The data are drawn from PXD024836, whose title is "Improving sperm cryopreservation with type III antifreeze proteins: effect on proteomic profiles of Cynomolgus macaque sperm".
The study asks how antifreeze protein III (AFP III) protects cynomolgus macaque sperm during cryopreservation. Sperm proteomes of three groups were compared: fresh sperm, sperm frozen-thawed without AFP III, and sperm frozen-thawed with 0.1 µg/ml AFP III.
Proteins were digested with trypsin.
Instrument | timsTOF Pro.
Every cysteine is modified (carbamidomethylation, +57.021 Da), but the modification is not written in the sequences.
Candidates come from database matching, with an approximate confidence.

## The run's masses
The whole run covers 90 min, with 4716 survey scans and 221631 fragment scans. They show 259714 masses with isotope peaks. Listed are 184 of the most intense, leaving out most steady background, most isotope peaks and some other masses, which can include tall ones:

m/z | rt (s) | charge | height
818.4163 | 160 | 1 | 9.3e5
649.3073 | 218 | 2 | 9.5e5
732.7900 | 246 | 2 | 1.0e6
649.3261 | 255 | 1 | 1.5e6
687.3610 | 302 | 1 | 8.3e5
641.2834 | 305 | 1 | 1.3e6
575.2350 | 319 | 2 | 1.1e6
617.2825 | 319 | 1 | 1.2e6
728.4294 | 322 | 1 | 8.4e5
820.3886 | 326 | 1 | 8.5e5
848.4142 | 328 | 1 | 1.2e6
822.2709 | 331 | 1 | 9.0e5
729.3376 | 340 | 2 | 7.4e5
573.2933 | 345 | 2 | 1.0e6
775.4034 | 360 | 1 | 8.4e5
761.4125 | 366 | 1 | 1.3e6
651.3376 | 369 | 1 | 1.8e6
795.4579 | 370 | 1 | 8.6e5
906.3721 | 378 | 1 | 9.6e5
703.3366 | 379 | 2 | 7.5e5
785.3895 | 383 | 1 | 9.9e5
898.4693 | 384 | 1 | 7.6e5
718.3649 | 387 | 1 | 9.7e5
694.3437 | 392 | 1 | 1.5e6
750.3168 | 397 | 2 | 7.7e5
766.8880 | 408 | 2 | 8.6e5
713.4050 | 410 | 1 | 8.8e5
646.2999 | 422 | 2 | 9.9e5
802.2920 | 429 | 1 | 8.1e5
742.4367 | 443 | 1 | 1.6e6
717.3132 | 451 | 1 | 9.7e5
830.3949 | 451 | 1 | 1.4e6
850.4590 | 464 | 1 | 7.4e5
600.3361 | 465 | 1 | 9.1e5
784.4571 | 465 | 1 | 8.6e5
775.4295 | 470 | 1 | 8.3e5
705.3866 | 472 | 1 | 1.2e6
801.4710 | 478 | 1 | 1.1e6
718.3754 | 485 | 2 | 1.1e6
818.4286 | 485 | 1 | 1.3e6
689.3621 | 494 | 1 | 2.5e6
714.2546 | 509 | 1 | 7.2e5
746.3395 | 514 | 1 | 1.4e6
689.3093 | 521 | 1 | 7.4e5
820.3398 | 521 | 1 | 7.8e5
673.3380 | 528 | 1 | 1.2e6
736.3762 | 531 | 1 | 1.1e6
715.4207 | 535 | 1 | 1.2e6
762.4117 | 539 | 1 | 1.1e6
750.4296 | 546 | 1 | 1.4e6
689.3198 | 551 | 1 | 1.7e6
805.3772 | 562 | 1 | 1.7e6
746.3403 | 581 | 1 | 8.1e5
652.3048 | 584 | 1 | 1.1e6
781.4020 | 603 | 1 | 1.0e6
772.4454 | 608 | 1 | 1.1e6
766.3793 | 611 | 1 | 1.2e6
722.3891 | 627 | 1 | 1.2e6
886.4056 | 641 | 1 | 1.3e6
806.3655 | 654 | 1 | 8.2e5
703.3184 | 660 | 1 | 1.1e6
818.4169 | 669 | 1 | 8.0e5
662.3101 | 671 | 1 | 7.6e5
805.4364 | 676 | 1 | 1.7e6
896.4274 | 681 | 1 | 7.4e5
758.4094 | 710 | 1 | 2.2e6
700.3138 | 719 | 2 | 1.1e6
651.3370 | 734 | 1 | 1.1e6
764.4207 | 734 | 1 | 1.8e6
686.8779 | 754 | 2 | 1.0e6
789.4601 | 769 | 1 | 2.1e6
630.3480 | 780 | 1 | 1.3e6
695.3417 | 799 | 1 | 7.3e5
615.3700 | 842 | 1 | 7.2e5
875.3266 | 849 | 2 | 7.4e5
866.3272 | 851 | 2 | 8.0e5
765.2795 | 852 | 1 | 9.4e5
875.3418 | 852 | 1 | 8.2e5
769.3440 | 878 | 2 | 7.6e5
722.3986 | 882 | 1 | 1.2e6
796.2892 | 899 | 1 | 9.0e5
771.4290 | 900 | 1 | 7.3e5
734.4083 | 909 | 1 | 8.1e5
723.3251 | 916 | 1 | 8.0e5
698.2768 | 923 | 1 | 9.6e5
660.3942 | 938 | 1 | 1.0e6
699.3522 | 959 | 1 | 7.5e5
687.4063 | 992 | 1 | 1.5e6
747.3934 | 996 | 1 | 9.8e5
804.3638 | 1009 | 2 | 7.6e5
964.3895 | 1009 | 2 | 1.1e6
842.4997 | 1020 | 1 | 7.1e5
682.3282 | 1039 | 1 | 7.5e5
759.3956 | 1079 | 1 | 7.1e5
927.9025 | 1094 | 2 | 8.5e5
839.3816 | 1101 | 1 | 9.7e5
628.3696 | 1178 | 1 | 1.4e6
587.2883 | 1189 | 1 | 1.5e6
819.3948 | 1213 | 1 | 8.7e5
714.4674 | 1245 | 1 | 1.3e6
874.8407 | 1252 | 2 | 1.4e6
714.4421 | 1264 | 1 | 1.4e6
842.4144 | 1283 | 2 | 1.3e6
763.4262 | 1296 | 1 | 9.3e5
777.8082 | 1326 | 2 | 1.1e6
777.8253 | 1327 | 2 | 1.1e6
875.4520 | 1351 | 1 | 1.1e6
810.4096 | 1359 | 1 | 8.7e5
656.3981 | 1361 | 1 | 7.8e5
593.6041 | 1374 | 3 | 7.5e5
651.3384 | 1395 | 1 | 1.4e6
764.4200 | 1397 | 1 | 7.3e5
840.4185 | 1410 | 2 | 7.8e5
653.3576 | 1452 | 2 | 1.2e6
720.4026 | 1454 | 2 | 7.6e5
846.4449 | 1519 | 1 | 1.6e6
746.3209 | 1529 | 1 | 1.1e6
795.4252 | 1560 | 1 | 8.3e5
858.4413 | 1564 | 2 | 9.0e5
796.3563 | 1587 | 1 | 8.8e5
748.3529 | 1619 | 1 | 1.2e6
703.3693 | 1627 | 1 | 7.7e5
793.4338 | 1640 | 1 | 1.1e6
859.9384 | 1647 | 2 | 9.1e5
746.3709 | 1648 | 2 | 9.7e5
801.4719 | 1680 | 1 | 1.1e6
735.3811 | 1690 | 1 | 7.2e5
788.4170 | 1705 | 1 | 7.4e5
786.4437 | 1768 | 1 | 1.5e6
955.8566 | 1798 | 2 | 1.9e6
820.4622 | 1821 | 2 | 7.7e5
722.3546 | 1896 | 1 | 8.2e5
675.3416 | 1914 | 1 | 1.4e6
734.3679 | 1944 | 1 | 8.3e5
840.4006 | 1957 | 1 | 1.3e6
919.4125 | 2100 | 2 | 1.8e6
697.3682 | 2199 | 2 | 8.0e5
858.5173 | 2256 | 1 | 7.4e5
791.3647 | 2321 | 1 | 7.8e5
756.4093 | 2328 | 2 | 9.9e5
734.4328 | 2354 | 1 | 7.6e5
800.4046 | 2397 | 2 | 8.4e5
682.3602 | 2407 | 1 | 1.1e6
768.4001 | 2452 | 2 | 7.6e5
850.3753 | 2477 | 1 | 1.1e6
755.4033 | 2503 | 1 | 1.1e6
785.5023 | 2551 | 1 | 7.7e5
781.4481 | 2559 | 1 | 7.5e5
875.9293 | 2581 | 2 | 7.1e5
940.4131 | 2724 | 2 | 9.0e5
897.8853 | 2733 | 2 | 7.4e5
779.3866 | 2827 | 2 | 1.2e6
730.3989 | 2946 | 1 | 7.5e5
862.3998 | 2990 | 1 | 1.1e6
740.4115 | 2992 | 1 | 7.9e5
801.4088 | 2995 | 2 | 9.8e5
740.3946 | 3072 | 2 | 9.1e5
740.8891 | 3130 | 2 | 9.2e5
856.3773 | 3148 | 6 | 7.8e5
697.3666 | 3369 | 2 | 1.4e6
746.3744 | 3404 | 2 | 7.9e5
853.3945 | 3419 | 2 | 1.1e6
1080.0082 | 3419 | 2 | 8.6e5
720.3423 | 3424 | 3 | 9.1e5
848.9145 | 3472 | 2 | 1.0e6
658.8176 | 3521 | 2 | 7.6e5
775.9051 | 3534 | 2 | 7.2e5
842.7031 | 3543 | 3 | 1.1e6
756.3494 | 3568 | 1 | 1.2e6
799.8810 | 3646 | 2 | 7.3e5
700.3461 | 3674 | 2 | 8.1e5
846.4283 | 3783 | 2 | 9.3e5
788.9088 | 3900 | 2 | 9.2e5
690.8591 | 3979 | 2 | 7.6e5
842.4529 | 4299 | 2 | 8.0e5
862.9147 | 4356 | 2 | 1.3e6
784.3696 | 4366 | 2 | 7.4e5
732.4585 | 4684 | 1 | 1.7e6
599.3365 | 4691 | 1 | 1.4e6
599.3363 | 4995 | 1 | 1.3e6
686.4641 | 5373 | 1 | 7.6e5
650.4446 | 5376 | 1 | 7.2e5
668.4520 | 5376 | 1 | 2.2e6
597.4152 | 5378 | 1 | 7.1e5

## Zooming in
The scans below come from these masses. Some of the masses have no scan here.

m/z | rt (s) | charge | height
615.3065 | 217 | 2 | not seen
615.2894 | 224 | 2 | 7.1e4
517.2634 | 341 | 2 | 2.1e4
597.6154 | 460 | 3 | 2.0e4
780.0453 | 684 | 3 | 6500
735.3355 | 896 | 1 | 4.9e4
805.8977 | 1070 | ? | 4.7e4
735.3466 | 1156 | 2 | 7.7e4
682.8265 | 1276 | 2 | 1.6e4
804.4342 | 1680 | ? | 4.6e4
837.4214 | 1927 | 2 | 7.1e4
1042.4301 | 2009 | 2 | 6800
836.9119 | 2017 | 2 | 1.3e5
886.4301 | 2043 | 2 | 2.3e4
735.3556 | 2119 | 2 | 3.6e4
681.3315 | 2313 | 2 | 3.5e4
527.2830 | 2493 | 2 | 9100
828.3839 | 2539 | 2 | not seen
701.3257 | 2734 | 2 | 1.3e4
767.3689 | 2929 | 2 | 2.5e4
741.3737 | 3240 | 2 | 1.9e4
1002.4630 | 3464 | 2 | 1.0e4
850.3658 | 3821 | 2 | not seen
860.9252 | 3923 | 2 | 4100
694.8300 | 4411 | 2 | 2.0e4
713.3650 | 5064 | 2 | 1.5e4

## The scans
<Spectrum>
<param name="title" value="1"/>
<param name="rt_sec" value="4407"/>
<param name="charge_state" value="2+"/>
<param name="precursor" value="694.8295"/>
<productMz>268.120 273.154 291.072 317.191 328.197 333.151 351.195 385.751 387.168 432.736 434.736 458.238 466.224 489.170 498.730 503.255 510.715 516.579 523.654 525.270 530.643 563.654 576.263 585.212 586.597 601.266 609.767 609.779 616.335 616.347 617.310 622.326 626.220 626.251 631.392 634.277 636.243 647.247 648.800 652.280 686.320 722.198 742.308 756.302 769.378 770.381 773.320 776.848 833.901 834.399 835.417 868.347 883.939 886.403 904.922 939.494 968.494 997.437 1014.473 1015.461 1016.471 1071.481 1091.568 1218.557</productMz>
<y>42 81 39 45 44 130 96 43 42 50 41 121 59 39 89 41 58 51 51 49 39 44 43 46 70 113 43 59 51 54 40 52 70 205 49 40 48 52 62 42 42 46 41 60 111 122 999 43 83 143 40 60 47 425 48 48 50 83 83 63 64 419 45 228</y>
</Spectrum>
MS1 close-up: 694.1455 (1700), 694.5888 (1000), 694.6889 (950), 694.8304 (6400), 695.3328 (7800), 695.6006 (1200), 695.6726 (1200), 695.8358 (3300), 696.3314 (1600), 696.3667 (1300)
Peptide matches:
#1 GLFGQLFCDFGK [firm]
Identified fragments: 351.195 = y(3) +FGK, 466.224 = y(4) +D, 626.251 = y(5) +C, 773.320 = y(6) +F, 387.168 = y(6)++, 886.403 = y(7) +L, 1014.473 = y(8) +Q, 1071.481 = y(9) +G, 1218.557 = y(10) +F, 609.779 = y(10)++, 503.255 = b(5), 616.347 = b(6) +L, 756.302 = y(6)-NH3, 997.437 = y(8)-NH3, 498.730 = y(8)-H2O++, 601.266 = y(10)-NH3++, 686.320 = precursor-NH3++, 333.151 = internal-FGQ

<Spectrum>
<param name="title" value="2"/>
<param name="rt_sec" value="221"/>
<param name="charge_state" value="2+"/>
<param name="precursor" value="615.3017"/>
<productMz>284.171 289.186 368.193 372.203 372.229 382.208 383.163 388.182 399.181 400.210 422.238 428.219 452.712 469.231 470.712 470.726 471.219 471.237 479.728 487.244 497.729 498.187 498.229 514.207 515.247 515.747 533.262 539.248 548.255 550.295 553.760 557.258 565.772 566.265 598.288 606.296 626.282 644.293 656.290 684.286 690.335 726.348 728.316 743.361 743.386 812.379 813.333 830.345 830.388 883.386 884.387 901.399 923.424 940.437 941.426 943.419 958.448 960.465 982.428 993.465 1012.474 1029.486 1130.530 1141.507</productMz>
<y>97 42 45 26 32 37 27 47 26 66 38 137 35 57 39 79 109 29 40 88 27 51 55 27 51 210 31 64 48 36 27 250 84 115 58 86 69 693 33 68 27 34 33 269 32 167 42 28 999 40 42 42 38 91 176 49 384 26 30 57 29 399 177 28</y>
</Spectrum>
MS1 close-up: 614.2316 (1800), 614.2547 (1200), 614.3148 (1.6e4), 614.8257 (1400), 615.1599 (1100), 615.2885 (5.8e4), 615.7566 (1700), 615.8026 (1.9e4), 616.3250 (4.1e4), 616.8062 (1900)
Peptide matches:
#1 VTAQSVSEGSHK [firm]
Identified fragments: 284.171 = y(2) +HK, 428.219 = y(4) +GS, 557.258 = y(5) +E, 644.293 = y(6) +S, 743.361 = y(7) +V, 830.388 = y(8) +S, 958.448 = y(9) +Q, 479.728 = y(9)++, 1029.486 = y(10) +A, 515.247 = y(10)++, 1130.530 = y(11) +T, 565.772 = y(11)++, 400.210 = b(4), 487.244 = b(5) +S, 539.248 = y(5)-H2O, 626.282 = y(6)-H2O, 812.379 = y(8)-H2O, 940.437 = y(9)-H2O, 941.426 = y(9)-NH3, 470.726 = y(9)-H2O++, 471.219 = y(9)-NH3++, 382.208 = b(4)-H2O, 469.231 = b(5)-H2O, 606.296 = precursor-H2O++

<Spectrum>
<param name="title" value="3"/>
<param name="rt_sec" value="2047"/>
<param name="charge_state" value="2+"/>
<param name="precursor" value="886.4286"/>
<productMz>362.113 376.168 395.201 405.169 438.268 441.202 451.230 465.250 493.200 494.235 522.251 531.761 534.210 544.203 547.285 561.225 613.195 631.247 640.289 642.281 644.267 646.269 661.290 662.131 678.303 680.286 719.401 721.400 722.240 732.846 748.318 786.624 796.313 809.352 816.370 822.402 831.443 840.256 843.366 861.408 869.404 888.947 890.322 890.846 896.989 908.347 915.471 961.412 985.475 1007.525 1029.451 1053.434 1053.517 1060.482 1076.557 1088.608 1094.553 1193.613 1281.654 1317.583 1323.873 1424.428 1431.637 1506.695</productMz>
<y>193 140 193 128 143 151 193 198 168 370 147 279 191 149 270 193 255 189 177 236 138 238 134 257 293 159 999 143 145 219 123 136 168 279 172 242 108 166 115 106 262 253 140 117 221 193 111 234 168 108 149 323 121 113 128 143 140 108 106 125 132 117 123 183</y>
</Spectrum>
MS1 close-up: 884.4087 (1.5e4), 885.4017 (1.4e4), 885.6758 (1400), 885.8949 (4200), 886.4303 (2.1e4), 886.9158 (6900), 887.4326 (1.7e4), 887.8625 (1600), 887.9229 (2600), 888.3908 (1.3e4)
Peptide matches:
#1 ENFTSVSCKPPSPPPK [good]
Identified fragments: 438.268 = y(4), 719.401 = y(7) +PPS, 1007.525 = y(9) +CK, 1094.553 = y(10) +S, 1193.613 = y(11) +V, 678.303 = b(6), 1431.637 = b(13), 561.225 = b(5)-H2O

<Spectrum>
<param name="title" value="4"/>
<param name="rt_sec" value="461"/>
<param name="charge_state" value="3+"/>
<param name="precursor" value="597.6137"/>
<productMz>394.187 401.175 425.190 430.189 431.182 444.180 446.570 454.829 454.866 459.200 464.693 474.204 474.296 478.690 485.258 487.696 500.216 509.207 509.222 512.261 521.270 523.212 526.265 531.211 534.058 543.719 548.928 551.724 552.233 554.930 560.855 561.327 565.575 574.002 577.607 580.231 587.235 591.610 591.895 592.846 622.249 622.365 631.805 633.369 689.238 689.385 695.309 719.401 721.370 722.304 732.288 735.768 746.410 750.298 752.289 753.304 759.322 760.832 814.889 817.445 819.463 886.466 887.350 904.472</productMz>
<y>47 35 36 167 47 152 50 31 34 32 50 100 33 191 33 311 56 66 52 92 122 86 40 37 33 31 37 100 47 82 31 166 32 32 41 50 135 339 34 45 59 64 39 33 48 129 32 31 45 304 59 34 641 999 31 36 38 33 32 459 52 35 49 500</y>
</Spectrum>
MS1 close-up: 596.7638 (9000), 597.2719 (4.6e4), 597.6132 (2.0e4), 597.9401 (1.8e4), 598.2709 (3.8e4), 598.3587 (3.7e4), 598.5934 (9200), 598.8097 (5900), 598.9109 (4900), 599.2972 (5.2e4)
Peptide matches:
#1 ERDEGYHSAGGASLSVR [firm]
Identified fragments: 474.296 = y(4), 561.327 = y(5) +S, 689.385 = y(7) +GA, 746.410 = y(8) +G, 817.445 = y(9) +A, 904.472 = y(10) +S, 521.270 = y(11)++ +H, 401.175 = b(3) +ERD, 587.235 = b(5) +EG, 750.298 = b(6) +Y, 887.350 = b(7) +H, 444.180 = b(7)++, 487.696 = b(8)++ +S, 523.212 = b(9)++ +A, 551.724 = b(10)++ +G, 580.231 = b(11)++ +G, 759.322 = b(15)++, 886.466 = y(10)-H2O, 512.261 = y(11)-H2O++, 732.288 = b(6)-H2O, 478.690 = b(8)-H2O++, 722.304 = a(6), 591.610 = precursor-H2O+++

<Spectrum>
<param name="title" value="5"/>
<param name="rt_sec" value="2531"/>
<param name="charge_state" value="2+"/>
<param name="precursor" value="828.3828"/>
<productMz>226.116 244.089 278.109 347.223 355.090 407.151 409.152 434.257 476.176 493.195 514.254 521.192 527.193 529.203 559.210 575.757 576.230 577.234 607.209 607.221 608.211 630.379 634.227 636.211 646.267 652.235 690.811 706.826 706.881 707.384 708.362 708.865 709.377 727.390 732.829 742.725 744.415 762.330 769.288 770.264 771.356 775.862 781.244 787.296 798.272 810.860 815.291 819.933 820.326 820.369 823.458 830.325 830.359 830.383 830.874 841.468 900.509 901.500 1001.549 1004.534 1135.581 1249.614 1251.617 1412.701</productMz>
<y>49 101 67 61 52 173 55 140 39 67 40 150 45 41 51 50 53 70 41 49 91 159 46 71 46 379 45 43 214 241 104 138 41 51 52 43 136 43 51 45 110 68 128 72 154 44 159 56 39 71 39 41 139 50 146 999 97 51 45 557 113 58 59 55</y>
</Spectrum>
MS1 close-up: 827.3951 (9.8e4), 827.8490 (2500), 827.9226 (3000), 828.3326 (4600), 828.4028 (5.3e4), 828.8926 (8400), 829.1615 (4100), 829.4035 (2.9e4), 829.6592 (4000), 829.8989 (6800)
Peptide matches:
#1 DQYNMYPNPVSLSK [firm]
Identified fragments: 347.223 = y(3) +LSK, 434.257 = y(4) +S, 630.379 = y(6) +PV, 744.415 = y(7) +N, 841.468 = y(8) +P, 1004.534 = y(9) +Y, 1135.581 = y(10) +M, 1249.614 = y(11) +N, 1412.701 = y(12) +Y, 244.089 = b(2) +DQ, 407.151 = b(3) +Y, 521.192 = b(4) +N, 652.235 = b(5) +M, 815.291 = b(6) +Y, 727.390 = y(7)-NH3, 823.458 = y(8)-H2O, 634.227 = b(5)-H2O, 798.272 = b(6)-NH3, 787.296 = a(6), 278.109 = internal-YN, 409.152 = internal-YNM

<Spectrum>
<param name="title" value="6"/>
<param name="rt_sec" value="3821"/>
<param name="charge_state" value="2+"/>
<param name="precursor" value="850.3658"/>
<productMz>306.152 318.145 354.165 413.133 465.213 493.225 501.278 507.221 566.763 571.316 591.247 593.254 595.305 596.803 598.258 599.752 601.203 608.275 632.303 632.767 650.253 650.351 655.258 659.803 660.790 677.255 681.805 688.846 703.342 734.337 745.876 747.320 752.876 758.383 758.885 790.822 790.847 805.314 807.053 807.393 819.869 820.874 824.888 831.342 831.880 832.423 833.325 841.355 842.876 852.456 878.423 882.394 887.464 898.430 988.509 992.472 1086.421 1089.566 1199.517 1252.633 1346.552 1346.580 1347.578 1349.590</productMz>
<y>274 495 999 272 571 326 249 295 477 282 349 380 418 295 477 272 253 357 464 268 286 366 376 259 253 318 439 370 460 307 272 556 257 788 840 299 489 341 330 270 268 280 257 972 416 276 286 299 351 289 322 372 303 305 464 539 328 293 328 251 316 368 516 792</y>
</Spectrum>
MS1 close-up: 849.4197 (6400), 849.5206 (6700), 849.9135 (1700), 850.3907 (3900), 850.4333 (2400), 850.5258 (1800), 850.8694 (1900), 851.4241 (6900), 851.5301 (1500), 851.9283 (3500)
Peptide matches:
#1 GEMMDLQHGSLFFST [firm]
Identified fragments: 354.165 = y(3) +FST, 758.383 = y(7), 677.255 = b(6), 805.314 = b(7) +Q, 1086.421 = b(10) +HGS, 1199.517 = b(11) +L, 1346.580 = b(12) +F, 747.320 = b(13)++ +F, 790.847 = b(14)++ +S, 591.247 = b(11)-H2O++, 841.355 = precursor-H2O++, 1347.578 = b(12) isotope

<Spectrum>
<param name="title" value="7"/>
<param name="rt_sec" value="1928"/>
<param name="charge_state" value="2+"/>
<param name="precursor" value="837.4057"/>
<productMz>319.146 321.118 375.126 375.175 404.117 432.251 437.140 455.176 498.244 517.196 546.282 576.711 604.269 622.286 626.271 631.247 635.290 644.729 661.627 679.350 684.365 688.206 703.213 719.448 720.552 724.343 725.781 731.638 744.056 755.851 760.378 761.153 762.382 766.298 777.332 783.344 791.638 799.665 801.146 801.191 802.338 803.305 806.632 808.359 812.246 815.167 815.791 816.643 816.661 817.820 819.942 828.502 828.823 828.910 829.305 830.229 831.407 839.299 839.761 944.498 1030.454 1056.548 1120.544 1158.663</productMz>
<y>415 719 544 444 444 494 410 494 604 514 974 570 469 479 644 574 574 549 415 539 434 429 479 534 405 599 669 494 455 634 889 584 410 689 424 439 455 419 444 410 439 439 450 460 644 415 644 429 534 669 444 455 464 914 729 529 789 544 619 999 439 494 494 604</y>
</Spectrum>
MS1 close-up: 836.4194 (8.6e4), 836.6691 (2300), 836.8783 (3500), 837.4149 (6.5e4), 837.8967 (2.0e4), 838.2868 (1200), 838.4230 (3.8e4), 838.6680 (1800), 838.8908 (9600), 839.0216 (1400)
Peptide matches: unidentified

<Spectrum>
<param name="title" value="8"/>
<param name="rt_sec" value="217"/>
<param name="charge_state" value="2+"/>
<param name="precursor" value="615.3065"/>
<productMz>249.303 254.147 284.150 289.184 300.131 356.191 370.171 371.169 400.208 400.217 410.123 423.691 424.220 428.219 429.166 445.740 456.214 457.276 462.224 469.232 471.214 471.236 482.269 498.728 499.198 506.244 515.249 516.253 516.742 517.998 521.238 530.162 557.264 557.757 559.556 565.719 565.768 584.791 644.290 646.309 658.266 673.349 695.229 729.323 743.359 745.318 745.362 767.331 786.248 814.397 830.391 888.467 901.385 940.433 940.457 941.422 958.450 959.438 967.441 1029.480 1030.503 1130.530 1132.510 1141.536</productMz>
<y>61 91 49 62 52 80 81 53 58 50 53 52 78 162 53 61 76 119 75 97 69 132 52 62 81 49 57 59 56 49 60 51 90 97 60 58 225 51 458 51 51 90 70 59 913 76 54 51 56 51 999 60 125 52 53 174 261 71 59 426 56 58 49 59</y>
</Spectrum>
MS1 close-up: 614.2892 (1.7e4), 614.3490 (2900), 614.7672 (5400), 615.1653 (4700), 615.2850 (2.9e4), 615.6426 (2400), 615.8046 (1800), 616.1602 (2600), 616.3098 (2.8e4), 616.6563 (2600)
The same precursor as scan 2 and at about the same time. Recurring here: that scan's y(6), y(7), y(8), y(9), y(10), y(10)++, y(11) and y(11)++.
Peptide matches:
#1 VTAQSVSEGSHK [firm]
Identified fragments: 428.219 = y(4), 557.264 = y(5) +E, 644.290 = y(6) +S, 743.359 = y(7) +V, 830.391 = y(8) +S, 958.450 = y(9) +Q, 1029.480 = y(10) +A, 515.249 = y(10)++, 1130.530 = y(11) +T, 565.768 = y(11)++, 400.217 = b(4), 673.349 = b(7) +SVS, 940.457 = y(9)-H2O, 941.422 = y(9)-NH3, 471.214 = y(9)-NH3++, 506.244 = y(10)-H2O++, 254.147 = b(3)-H2O, 469.232 = b(5)-H2O

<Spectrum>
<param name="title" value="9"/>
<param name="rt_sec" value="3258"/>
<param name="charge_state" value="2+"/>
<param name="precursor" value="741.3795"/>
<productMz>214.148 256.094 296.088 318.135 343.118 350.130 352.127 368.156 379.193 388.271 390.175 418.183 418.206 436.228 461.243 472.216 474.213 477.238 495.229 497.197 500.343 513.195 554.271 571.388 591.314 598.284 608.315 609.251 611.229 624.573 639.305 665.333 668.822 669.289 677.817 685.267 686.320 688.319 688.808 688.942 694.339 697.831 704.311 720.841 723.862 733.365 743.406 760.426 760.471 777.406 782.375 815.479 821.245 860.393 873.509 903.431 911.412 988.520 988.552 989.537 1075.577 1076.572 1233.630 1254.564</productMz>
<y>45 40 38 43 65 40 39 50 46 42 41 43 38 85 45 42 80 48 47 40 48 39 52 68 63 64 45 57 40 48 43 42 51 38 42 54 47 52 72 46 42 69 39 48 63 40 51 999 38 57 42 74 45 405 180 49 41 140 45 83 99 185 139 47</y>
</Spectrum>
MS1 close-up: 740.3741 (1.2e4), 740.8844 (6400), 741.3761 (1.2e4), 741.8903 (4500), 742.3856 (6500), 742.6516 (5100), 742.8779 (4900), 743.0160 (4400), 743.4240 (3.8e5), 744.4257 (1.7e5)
Peptide matches:
#1 FTSASDIPVEFIR [good]
Identified fragments: 760.426 = y(6), 873.509 = y(7) +I, 988.552 = y(8) +D, 1075.577 = y(9) +S, 1233.630 = y(11) +SA, 609.251 = b(6), 743.406 = y(6)-NH3, 608.315 = y(11)-H2O++, 704.311 = b(7)-H2O

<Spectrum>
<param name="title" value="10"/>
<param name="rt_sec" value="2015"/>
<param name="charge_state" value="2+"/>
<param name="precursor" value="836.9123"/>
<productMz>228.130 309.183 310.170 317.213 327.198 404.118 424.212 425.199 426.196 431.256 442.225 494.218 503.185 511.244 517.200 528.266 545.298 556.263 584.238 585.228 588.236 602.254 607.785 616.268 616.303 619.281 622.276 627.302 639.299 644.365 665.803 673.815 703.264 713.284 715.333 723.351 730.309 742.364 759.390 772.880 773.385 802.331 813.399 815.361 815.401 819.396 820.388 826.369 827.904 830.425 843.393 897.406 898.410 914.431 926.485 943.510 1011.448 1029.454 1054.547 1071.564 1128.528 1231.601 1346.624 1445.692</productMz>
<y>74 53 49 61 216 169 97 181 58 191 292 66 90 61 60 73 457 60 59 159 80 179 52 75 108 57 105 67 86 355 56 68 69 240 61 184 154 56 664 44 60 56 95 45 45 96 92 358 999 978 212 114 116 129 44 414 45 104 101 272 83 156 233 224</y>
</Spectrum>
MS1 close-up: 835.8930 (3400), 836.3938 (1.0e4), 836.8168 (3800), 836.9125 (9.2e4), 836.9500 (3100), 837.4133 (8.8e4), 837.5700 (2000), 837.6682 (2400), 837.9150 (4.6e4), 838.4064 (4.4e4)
Peptide matches:
#1 QVVDCQLADVNNIGK [firm]
Identified fragments: 317.213 = y(3) +IGK, 431.256 = y(4) +N, 545.298 = y(5) +N, 644.365 = y(6) +V, 759.390 = y(7) +D, 830.425 = y(8) +A, 943.510 = y(9) +L, 1071.564 = y(10) +Q, 1231.601 = y(11) +C, 616.303 = y(11)++, 1346.624 = y(12) +D, 673.815 = y(12)++, 1445.692 = y(13) +V, 723.351 = y(13)++, 772.880 = y(14)++ +V, 228.130 = b(2) +QV, 327.198 = b(3) +V, 442.225 = b(4) +D, 602.254 = b(5) +C, 730.309 = b(6) +Q, 843.393 = b(7) +L, 914.431 = b(8) +A, 1029.454 = b(9) +D, 1128.528 = b(10) +V, 528.266 = y(5)-NH3, 742.364 = y(7)-NH3, 813.399 = y(8)-NH3, 926.485 = y(9)-NH3, 1054.547 = y(10)-NH3, 607.785 = y(11)-NH3++, 310.170 = b(3)-NH3, 424.212 = b(4)-H2O, 425.199 = b(4)-NH3, 584.238 = b(5)-H2O, 585.228 = b(5)-NH3, 713.284 = b(6)-NH3, 826.369 = b(7)-NH3, 897.406 = b(8)-NH3, 1011.448 = b(9)-H2O, 815.401 = a(7), 827.904 = precursor-H2O++, 404.118 = internal-DCQ, 503.185 = internal-VDCQ, 517.200 = internal-DCQL, 773.385 = y(14)++ isotope, 898.410 = b(8)-NH3 isotope

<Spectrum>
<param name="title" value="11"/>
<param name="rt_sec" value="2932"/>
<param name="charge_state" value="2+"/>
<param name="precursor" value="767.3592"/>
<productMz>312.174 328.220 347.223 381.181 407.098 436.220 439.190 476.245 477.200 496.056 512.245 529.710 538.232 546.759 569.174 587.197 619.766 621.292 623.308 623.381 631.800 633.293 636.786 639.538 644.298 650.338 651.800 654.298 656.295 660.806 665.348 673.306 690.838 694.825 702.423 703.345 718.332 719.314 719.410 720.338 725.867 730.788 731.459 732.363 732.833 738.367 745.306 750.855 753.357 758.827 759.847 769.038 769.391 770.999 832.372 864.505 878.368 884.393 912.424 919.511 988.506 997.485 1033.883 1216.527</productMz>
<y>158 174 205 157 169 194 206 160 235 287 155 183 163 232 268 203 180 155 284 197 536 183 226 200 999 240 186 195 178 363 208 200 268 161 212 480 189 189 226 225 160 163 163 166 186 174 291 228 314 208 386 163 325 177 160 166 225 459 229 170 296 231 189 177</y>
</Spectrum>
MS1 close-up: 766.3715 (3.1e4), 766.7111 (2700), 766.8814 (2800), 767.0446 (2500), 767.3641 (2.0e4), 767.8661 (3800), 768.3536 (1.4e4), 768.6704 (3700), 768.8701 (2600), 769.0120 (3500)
Peptide matches:
#1 VDGHQLFDFYHR [speculative]
Identified fragments: 312.174 = y(2) +HR, 884.393 = y(6), 997.485 = y(7) +L, 631.800 = y(9)++ +HQ, 650.338 = b(6), 912.424 = b(8) +FD, 719.314 = y(5)-H2O, 651.800 = y(10)-NH3++, 633.293 = b(6)-NH3

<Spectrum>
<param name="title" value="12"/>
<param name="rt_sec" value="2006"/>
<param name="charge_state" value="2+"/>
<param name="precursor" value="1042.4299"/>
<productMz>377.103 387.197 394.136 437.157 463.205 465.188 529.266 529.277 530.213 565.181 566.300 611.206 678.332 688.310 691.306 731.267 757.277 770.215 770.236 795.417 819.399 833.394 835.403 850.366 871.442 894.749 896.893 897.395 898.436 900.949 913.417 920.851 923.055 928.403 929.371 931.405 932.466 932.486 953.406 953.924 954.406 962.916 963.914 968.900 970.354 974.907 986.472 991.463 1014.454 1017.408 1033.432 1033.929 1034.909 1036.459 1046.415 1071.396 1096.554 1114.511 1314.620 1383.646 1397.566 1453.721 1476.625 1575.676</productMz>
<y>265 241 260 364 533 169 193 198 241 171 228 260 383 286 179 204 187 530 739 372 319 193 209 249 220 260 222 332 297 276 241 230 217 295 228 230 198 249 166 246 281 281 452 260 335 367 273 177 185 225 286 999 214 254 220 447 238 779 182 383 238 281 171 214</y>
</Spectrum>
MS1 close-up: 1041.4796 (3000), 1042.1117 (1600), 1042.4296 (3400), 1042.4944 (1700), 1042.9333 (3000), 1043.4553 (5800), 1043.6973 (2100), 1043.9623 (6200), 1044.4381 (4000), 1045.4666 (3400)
Peptide matches:
#1 LREECPLDTSLCTDTNC [good]
Identified fragments: 394.136 = y(3) +TNC, 770.236 = y(6) +CTD, 970.354 = y(8) +SL, 1071.396 = y(9) +T, 898.436 = b(7), 1114.511 = b(9) +DT, 1314.620 = b(11) +SL, 953.406 = b(16)++, 1033.432 = precursor-H2O++

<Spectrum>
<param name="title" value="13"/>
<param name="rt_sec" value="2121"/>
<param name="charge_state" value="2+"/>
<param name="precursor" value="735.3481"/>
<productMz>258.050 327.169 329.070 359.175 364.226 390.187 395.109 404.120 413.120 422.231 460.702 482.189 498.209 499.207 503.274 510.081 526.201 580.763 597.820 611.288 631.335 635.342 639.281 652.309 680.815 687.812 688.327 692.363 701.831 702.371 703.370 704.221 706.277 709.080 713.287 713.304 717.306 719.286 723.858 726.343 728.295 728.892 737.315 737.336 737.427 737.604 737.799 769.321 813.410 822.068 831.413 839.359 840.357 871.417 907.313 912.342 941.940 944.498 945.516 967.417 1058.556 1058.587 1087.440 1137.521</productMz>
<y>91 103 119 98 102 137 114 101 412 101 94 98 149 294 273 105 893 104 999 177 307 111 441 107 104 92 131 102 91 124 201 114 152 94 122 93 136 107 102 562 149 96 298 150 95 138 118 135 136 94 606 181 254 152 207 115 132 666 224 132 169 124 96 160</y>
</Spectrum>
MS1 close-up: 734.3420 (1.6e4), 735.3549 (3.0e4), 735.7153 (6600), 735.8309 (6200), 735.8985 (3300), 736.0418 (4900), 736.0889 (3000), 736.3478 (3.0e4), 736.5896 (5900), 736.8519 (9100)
Peptide matches:
#1 CDHLIEAQLGGEK [firm]
Identified fragments: 390.187 = y(4), 503.274 = y(5) +L, 631.335 = y(6) +Q, 702.371 = y(7) +A, 831.413 = y(8) +E, 944.498 = y(9) +I, 597.820 = y(11)++ +HL, 413.120 = b(3) +CDH, 526.201 = b(4) +L, 639.281 = b(5) +I, 839.359 = b(7) +EA, 967.417 = b(8) +Q, 1137.521 = b(10) +LG, 813.410 = y(8)-H2O, 258.050 = b(2)-H2O, 395.109 = b(3)-H2O, 498.209 = a(4), 611.288 = a(5), 726.343 = precursor-H2O++

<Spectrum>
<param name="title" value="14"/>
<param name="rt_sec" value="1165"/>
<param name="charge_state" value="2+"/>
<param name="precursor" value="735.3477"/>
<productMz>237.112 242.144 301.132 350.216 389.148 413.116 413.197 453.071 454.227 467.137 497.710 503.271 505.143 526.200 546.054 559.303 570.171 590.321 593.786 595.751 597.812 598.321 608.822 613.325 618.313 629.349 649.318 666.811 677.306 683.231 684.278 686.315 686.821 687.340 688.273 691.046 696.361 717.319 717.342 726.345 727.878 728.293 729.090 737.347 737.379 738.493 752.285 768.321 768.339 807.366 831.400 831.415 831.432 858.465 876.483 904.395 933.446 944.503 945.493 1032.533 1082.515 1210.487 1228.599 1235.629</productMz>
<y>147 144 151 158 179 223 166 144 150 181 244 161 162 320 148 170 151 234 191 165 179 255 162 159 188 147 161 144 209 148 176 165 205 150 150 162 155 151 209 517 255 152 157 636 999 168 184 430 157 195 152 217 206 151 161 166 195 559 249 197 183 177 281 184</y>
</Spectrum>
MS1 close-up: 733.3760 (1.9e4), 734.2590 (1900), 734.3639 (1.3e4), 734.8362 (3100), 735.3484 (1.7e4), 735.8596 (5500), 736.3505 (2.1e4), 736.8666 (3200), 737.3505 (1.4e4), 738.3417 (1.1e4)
Same precursor as scan 13, but 16 min earlier. The peaks in common include that scan's b(3), b(4), y(5), y(8), y(9) and y(11)++.
Peptide matches:
#1 CDHLIEAQLGGEK [tentative]
Identified fragments: 503.271 = y(5), 831.415 = y(8) +EAQ, 944.503 = y(9) +I, 597.812 = y(11)++ +HL, 413.116 = b(3) +CDH, 526.200 = b(4) +L, 768.339 = b(6) +IE, 613.325 = y(6)-H2O, 726.345 = precursor-H2O++

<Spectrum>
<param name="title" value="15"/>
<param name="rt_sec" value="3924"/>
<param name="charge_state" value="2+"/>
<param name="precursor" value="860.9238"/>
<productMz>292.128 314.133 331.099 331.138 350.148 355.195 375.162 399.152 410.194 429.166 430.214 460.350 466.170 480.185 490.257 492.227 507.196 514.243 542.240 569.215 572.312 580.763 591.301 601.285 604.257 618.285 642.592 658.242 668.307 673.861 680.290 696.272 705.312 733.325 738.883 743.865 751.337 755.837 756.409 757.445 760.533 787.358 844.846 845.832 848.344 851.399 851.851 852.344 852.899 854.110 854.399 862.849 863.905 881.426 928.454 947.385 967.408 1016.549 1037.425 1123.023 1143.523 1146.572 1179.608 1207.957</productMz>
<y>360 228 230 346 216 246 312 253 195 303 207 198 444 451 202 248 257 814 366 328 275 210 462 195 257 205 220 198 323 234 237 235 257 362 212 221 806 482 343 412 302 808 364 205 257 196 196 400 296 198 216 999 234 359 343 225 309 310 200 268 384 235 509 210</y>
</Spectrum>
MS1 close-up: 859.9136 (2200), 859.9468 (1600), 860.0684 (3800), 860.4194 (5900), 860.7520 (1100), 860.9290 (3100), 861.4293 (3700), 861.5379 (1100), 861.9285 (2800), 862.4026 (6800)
Peptide matches:
#1 SPEDIYQMALNQALK [fair]
Identified fragments: 757.445 = y(7), 1016.549 = y(9) +QM, 1179.608 = y(10) +Y, 314.133 = b(3) +SPE, 429.166 = b(4) +D, 542.240 = b(5) +I, 705.312 = b(6) +Y, 947.385 = b(8)-NH3

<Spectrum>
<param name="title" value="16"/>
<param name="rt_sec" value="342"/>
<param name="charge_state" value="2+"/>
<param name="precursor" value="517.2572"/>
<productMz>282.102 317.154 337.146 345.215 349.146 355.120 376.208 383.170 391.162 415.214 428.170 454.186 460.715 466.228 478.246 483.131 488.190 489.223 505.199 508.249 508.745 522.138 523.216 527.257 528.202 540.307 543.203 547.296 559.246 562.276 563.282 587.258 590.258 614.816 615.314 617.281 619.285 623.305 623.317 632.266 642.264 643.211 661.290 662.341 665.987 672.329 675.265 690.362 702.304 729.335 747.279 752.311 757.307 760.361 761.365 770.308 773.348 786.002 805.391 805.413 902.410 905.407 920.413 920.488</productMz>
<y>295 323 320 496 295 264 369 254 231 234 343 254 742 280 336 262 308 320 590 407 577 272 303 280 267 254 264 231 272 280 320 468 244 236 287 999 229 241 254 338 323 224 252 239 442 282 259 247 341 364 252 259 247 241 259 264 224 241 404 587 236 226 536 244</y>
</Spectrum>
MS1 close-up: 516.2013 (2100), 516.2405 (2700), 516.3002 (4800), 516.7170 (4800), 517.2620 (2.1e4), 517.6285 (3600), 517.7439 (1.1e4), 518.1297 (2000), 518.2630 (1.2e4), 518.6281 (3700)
Peptide matches:
#1 LDDKDNSVK [tentative]
Identified fragments: 562.276 = y(5), 805.413 = y(7) +DK, 460.715 = y(8)++ +D, 587.258 = b(5), 902.410 = y(8)-H2O, 508.249 = precursor-H2O++, 508.745 = precursor-NH3++

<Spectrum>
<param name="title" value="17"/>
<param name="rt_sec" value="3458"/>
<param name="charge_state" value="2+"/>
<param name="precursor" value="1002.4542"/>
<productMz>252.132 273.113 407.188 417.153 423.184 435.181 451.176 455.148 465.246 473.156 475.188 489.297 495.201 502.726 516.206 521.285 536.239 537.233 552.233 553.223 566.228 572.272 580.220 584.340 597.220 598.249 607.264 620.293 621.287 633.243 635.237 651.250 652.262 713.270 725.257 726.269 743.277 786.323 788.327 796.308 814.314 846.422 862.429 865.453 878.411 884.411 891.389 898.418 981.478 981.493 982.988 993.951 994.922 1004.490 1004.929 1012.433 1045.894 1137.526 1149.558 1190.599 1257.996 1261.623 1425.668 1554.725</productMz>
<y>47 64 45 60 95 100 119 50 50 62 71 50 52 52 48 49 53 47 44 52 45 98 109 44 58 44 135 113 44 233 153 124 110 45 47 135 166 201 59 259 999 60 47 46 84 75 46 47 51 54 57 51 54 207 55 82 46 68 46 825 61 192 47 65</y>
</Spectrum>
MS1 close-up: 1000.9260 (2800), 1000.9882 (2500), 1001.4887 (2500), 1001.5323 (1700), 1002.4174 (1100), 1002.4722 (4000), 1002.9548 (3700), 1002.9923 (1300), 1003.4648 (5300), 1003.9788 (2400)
Peptide matches:
#1 YSEAEYAPPIYIAEMEK [good]
Identified fragments: 407.188 = y(3) +MEK, 536.239 = y(4) +E, 607.264 = y(5) +A, 1190.599 = y(10), 1261.623 = y(11) +A, 451.176 = b(4), 580.220 = b(5) +E, 743.277 = b(6) +Y, 814.314 = b(7) +A, 725.257 = b(6)-H2O, 796.308 = b(7)-H2O, 423.184 = a(4), 786.323 = a(7), 993.951 = precursor-NH3++, 417.153 = internal-SEAE, 435.181 = internal-AEYA, 584.340 = internal-PPIYI

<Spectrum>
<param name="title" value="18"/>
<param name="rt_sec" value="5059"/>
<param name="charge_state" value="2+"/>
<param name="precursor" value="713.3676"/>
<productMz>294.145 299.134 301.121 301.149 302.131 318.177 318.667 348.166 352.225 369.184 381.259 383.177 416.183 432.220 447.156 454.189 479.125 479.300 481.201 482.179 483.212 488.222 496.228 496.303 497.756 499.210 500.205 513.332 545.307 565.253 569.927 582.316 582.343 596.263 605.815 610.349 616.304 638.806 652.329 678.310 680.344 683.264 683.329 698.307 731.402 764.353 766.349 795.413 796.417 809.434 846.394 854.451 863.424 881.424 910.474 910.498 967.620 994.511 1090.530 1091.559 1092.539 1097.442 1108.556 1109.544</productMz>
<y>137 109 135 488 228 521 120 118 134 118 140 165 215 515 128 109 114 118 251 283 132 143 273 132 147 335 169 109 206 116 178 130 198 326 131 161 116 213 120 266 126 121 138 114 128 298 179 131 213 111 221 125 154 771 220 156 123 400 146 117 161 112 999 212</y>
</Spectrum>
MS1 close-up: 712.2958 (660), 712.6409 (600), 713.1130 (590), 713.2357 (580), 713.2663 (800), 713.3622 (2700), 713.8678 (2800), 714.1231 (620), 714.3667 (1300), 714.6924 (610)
Peptide matches:
#1 QAPSDPVSVLNWL [firm]
Identified fragments: 318.177 = y(2) +WL, 432.220 = y(3) +N, 545.307 = y(4) +L, 731.402 = y(6) +SV, 499.210 = b(5), 596.263 = b(6) +P, 881.424 = b(9) +VSV, 994.511 = b(10) +L, 1108.556 = b(11) +N, 910.498 = y(8)-NH3, 481.201 = b(5)-H2O, 482.179 = b(5)-NH3, 678.310 = b(7)-NH3, 764.353 = b(8)-H2O, 863.424 = b(9)-H2O, 1090.530 = b(11)-H2O, 610.349 = internal-PVSVLN

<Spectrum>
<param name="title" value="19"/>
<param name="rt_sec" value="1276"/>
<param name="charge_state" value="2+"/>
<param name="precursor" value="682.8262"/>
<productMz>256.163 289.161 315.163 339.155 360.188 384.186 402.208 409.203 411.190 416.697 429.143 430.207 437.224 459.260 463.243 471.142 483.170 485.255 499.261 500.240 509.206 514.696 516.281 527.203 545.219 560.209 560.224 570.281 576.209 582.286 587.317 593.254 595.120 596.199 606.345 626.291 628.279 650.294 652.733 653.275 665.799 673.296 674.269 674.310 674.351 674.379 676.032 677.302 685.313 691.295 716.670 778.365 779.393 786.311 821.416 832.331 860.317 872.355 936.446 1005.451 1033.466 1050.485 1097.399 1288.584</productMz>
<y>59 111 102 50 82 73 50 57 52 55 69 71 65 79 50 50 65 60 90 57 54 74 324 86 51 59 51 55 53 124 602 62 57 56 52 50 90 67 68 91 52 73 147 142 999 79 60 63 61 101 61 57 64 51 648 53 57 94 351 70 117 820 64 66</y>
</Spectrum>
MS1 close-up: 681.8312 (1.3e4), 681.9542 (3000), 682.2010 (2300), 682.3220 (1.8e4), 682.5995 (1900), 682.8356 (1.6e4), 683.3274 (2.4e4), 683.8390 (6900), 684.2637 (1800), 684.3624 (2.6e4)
Peptide matches:
#1 SNINDFSAGVANR [firm]
Identified fragments: 289.161 = y(2) +NR, 459.260 = y(4) +VA, 516.281 = y(5) +G, 587.317 = y(6) +A, 674.351 = y(7) +S, 821.416 = y(8) +F, 936.446 = y(9) +D, 1050.485 = y(10) +N, 582.286 = y(11)++ +I, 315.163 = b(3) +SNI, 691.295 = b(6) +NDF, 1005.451 = b(10), 499.261 = y(5)-NH3, 402.208 = y(8)-H2O++, 1033.466 = y(10)-NH3, 411.190 = b(4)-H2O, 527.203 = b(5)-NH3, 674.269 = b(6)-NH3, 832.331 = b(8)-NH3, 674.310 = precursor-NH3++

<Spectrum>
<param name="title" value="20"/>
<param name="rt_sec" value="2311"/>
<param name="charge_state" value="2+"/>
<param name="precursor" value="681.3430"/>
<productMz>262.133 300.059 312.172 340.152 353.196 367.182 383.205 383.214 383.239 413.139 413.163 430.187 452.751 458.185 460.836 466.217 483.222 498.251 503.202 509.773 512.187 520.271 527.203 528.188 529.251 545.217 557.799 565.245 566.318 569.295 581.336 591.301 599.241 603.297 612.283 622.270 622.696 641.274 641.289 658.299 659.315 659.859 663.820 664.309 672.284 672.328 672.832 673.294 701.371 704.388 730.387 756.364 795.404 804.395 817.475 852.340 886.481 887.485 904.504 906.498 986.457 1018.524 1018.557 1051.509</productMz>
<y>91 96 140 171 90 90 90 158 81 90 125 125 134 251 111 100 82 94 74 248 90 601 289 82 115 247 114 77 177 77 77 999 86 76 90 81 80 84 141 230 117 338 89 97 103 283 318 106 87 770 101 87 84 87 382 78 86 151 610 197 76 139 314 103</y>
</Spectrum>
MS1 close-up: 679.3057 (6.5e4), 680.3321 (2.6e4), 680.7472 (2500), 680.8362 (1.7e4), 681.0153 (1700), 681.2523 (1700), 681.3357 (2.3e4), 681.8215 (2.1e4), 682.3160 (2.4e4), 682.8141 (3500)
Peptide matches:
#1 DDLNSLIAHAHR [firm]
Identified fragments: 312.172 = y(2) +HR, 383.214 = y(3) +A, 520.271 = y(4) +H, 591.301 = y(5) +A, 704.388 = y(6) +I, 817.475 = y(7) +L, 904.504 = y(8) +S, 452.751 = y(8)++, 1018.557 = y(9) +N, 509.773 = y(9)++, 566.318 = y(10)++ +L, 458.185 = b(4), 545.217 = b(5) +S, 658.299 = b(6) +L, 886.481 = y(8)-H2O, 887.485 = y(8)-NH3, 557.799 = y(10)-NH3++, 527.203 = b(5)-H2O, 528.188 = b(5)-NH3, 641.274 = b(6)-NH3, 430.187 = a(4), 672.328 = precursor-H2O++, 672.832 = precursor-NH3++

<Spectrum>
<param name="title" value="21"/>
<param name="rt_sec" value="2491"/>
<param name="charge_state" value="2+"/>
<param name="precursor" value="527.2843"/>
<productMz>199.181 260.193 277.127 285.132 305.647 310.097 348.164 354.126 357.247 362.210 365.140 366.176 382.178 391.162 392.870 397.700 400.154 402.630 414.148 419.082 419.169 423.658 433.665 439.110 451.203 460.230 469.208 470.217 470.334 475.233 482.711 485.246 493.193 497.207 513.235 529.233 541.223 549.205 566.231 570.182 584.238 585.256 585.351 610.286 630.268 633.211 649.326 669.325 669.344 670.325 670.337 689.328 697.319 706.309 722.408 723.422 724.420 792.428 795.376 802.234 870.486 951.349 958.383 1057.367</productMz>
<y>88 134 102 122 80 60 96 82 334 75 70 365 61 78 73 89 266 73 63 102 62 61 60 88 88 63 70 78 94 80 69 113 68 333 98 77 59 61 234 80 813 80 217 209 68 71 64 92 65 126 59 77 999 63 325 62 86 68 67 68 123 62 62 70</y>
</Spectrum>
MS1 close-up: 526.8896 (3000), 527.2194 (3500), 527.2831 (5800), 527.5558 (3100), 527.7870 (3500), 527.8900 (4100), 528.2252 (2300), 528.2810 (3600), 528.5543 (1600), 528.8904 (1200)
Peptide matches:
#1 SPFHDIPLK [firm]
Identified fragments: 260.193 = y(2) +LK, 357.247 = y(3) +P, 585.351 = y(5) +DI, 722.408 = y(6) +H, 469.208 = b(4), 584.238 = b(5) +D, 697.319 = b(6) +I, 451.203 = b(4)-H2O, 566.231 = b(5)-H2O, 669.325 = a(6), 400.154 = internal-FHD, 497.207 = internal-PFHD, 513.235 = internal-FHDI, 610.286 = internal-PFHDI

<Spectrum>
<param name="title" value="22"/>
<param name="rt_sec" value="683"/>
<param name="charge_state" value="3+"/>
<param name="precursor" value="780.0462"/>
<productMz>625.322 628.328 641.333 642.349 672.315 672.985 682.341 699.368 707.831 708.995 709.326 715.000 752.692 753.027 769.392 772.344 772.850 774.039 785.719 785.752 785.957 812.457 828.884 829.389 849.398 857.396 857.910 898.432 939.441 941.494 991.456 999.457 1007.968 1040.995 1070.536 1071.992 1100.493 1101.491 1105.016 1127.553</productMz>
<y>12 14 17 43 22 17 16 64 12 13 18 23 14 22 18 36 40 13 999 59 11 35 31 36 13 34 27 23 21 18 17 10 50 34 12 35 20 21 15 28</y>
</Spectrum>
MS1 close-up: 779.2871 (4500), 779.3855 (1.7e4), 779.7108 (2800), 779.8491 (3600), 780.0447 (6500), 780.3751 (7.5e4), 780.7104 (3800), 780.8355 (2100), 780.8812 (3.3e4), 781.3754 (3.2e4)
Peptide matches:
#1 VLQ(-nh3)HYQESDKGEELGPGNVQK [speculative]
#2 VLQHYQ(-nh3)ESDKGEELGPGNVQK [speculative]
#3 VLQHYQESDKGEELGPGNVQ(-nh3)K [speculative]
These differ only in where the modification sits.
Identified fragments under the best match: 642.349 = y(6), 699.368 = y(7) +G, 812.457 = y(8) +L, 941.494 = y(9) +E, 1070.536 = y(10) +E, 1127.553 = y(11) +G, 628.328 = y(12)++ +K, 857.910 = y(16)++, 939.441 = y(17)++ +Y, 1007.968 = y(18)++ +H, 672.315 = y(18)+++, 709.326 = y(19)+++ +Q(-nh3), 625.322 = y(6)-NH3, 682.341 = y(7)-NH3, 849.398 = y(16)-NH3++, 999.457 = y(18)-NH3++, 774.039 = precursor-H2O+++

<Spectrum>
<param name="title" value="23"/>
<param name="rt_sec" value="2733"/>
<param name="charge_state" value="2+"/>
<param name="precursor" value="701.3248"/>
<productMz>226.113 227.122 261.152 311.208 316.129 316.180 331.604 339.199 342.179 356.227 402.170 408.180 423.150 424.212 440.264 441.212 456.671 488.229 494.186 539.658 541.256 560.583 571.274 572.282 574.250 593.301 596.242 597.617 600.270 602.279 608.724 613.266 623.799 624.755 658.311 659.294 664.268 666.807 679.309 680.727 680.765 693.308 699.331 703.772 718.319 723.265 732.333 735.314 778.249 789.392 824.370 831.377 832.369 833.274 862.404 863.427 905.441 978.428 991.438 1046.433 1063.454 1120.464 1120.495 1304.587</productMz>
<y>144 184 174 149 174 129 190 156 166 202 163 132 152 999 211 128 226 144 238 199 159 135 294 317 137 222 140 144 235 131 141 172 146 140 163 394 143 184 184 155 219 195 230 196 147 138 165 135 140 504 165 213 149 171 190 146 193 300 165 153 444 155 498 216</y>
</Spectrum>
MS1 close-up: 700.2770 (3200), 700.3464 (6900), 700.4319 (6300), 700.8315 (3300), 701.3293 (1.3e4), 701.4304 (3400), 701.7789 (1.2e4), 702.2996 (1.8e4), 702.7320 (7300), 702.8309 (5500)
Peptide matches:
#1 PGALCNFAFYGGK [firm]
Identified fragments: 261.152 = y(3) +GGK, 424.212 = y(4) +Y, 571.274 = y(5) +F, 789.392 = y(7) +FA, 1063.454 = y(9) +CN, 1304.587 = y(12) +GAL, 226.113 = b(3) +PGA, 339.199 = b(4) +L, 613.266 = b(6) +CN, 831.377 = b(8) +FA, 978.428 = b(9) +F, 1046.433 = y(9)-NH3, 596.242 = b(6)-NH3

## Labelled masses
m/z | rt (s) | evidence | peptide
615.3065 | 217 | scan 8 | VTAQSVSEGSHK
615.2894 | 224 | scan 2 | VTAQSVSEGSHK
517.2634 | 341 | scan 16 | LDDKDNSVK (only a guess)
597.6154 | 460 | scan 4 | ERDEGYHSAGGASLSVR
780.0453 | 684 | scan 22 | VLQ(-nh3)HYQESDKGEELGPGNVQK (only a guess)
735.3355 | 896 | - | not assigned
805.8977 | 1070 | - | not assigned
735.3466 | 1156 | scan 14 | CDHLIEAQLGGEK (uncertain)
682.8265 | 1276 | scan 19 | SNINDFSAGVANR
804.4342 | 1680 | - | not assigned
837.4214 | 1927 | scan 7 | not assigned
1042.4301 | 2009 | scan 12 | LREECPLDTSLCTDTNC
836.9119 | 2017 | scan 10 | QVVDCQLADVNNIGK
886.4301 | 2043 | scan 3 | ENFTSVSCKPPSPPPK
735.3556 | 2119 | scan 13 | CDHLIEAQLGGEK
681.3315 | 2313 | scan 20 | DDLNSLIAHAHR
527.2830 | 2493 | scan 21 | SPFHDIPLK
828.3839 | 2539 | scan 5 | DQYNMYPNPVSLSK
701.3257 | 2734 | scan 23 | PGALCNFAFYGGK
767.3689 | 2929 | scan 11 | VDGHQLFDFYHR (only a guess)
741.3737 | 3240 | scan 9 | FTSASDIPVEFIR
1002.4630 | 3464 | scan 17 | YSEAEYAPPIYIAEMEK
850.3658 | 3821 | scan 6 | GEMMDLQHGSLFFST
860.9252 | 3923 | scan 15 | SPEDIYQMALNQALK (uncertain)
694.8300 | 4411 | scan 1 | GLFGQLFCDFGK
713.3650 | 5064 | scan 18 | QAPSDPVSVLNWL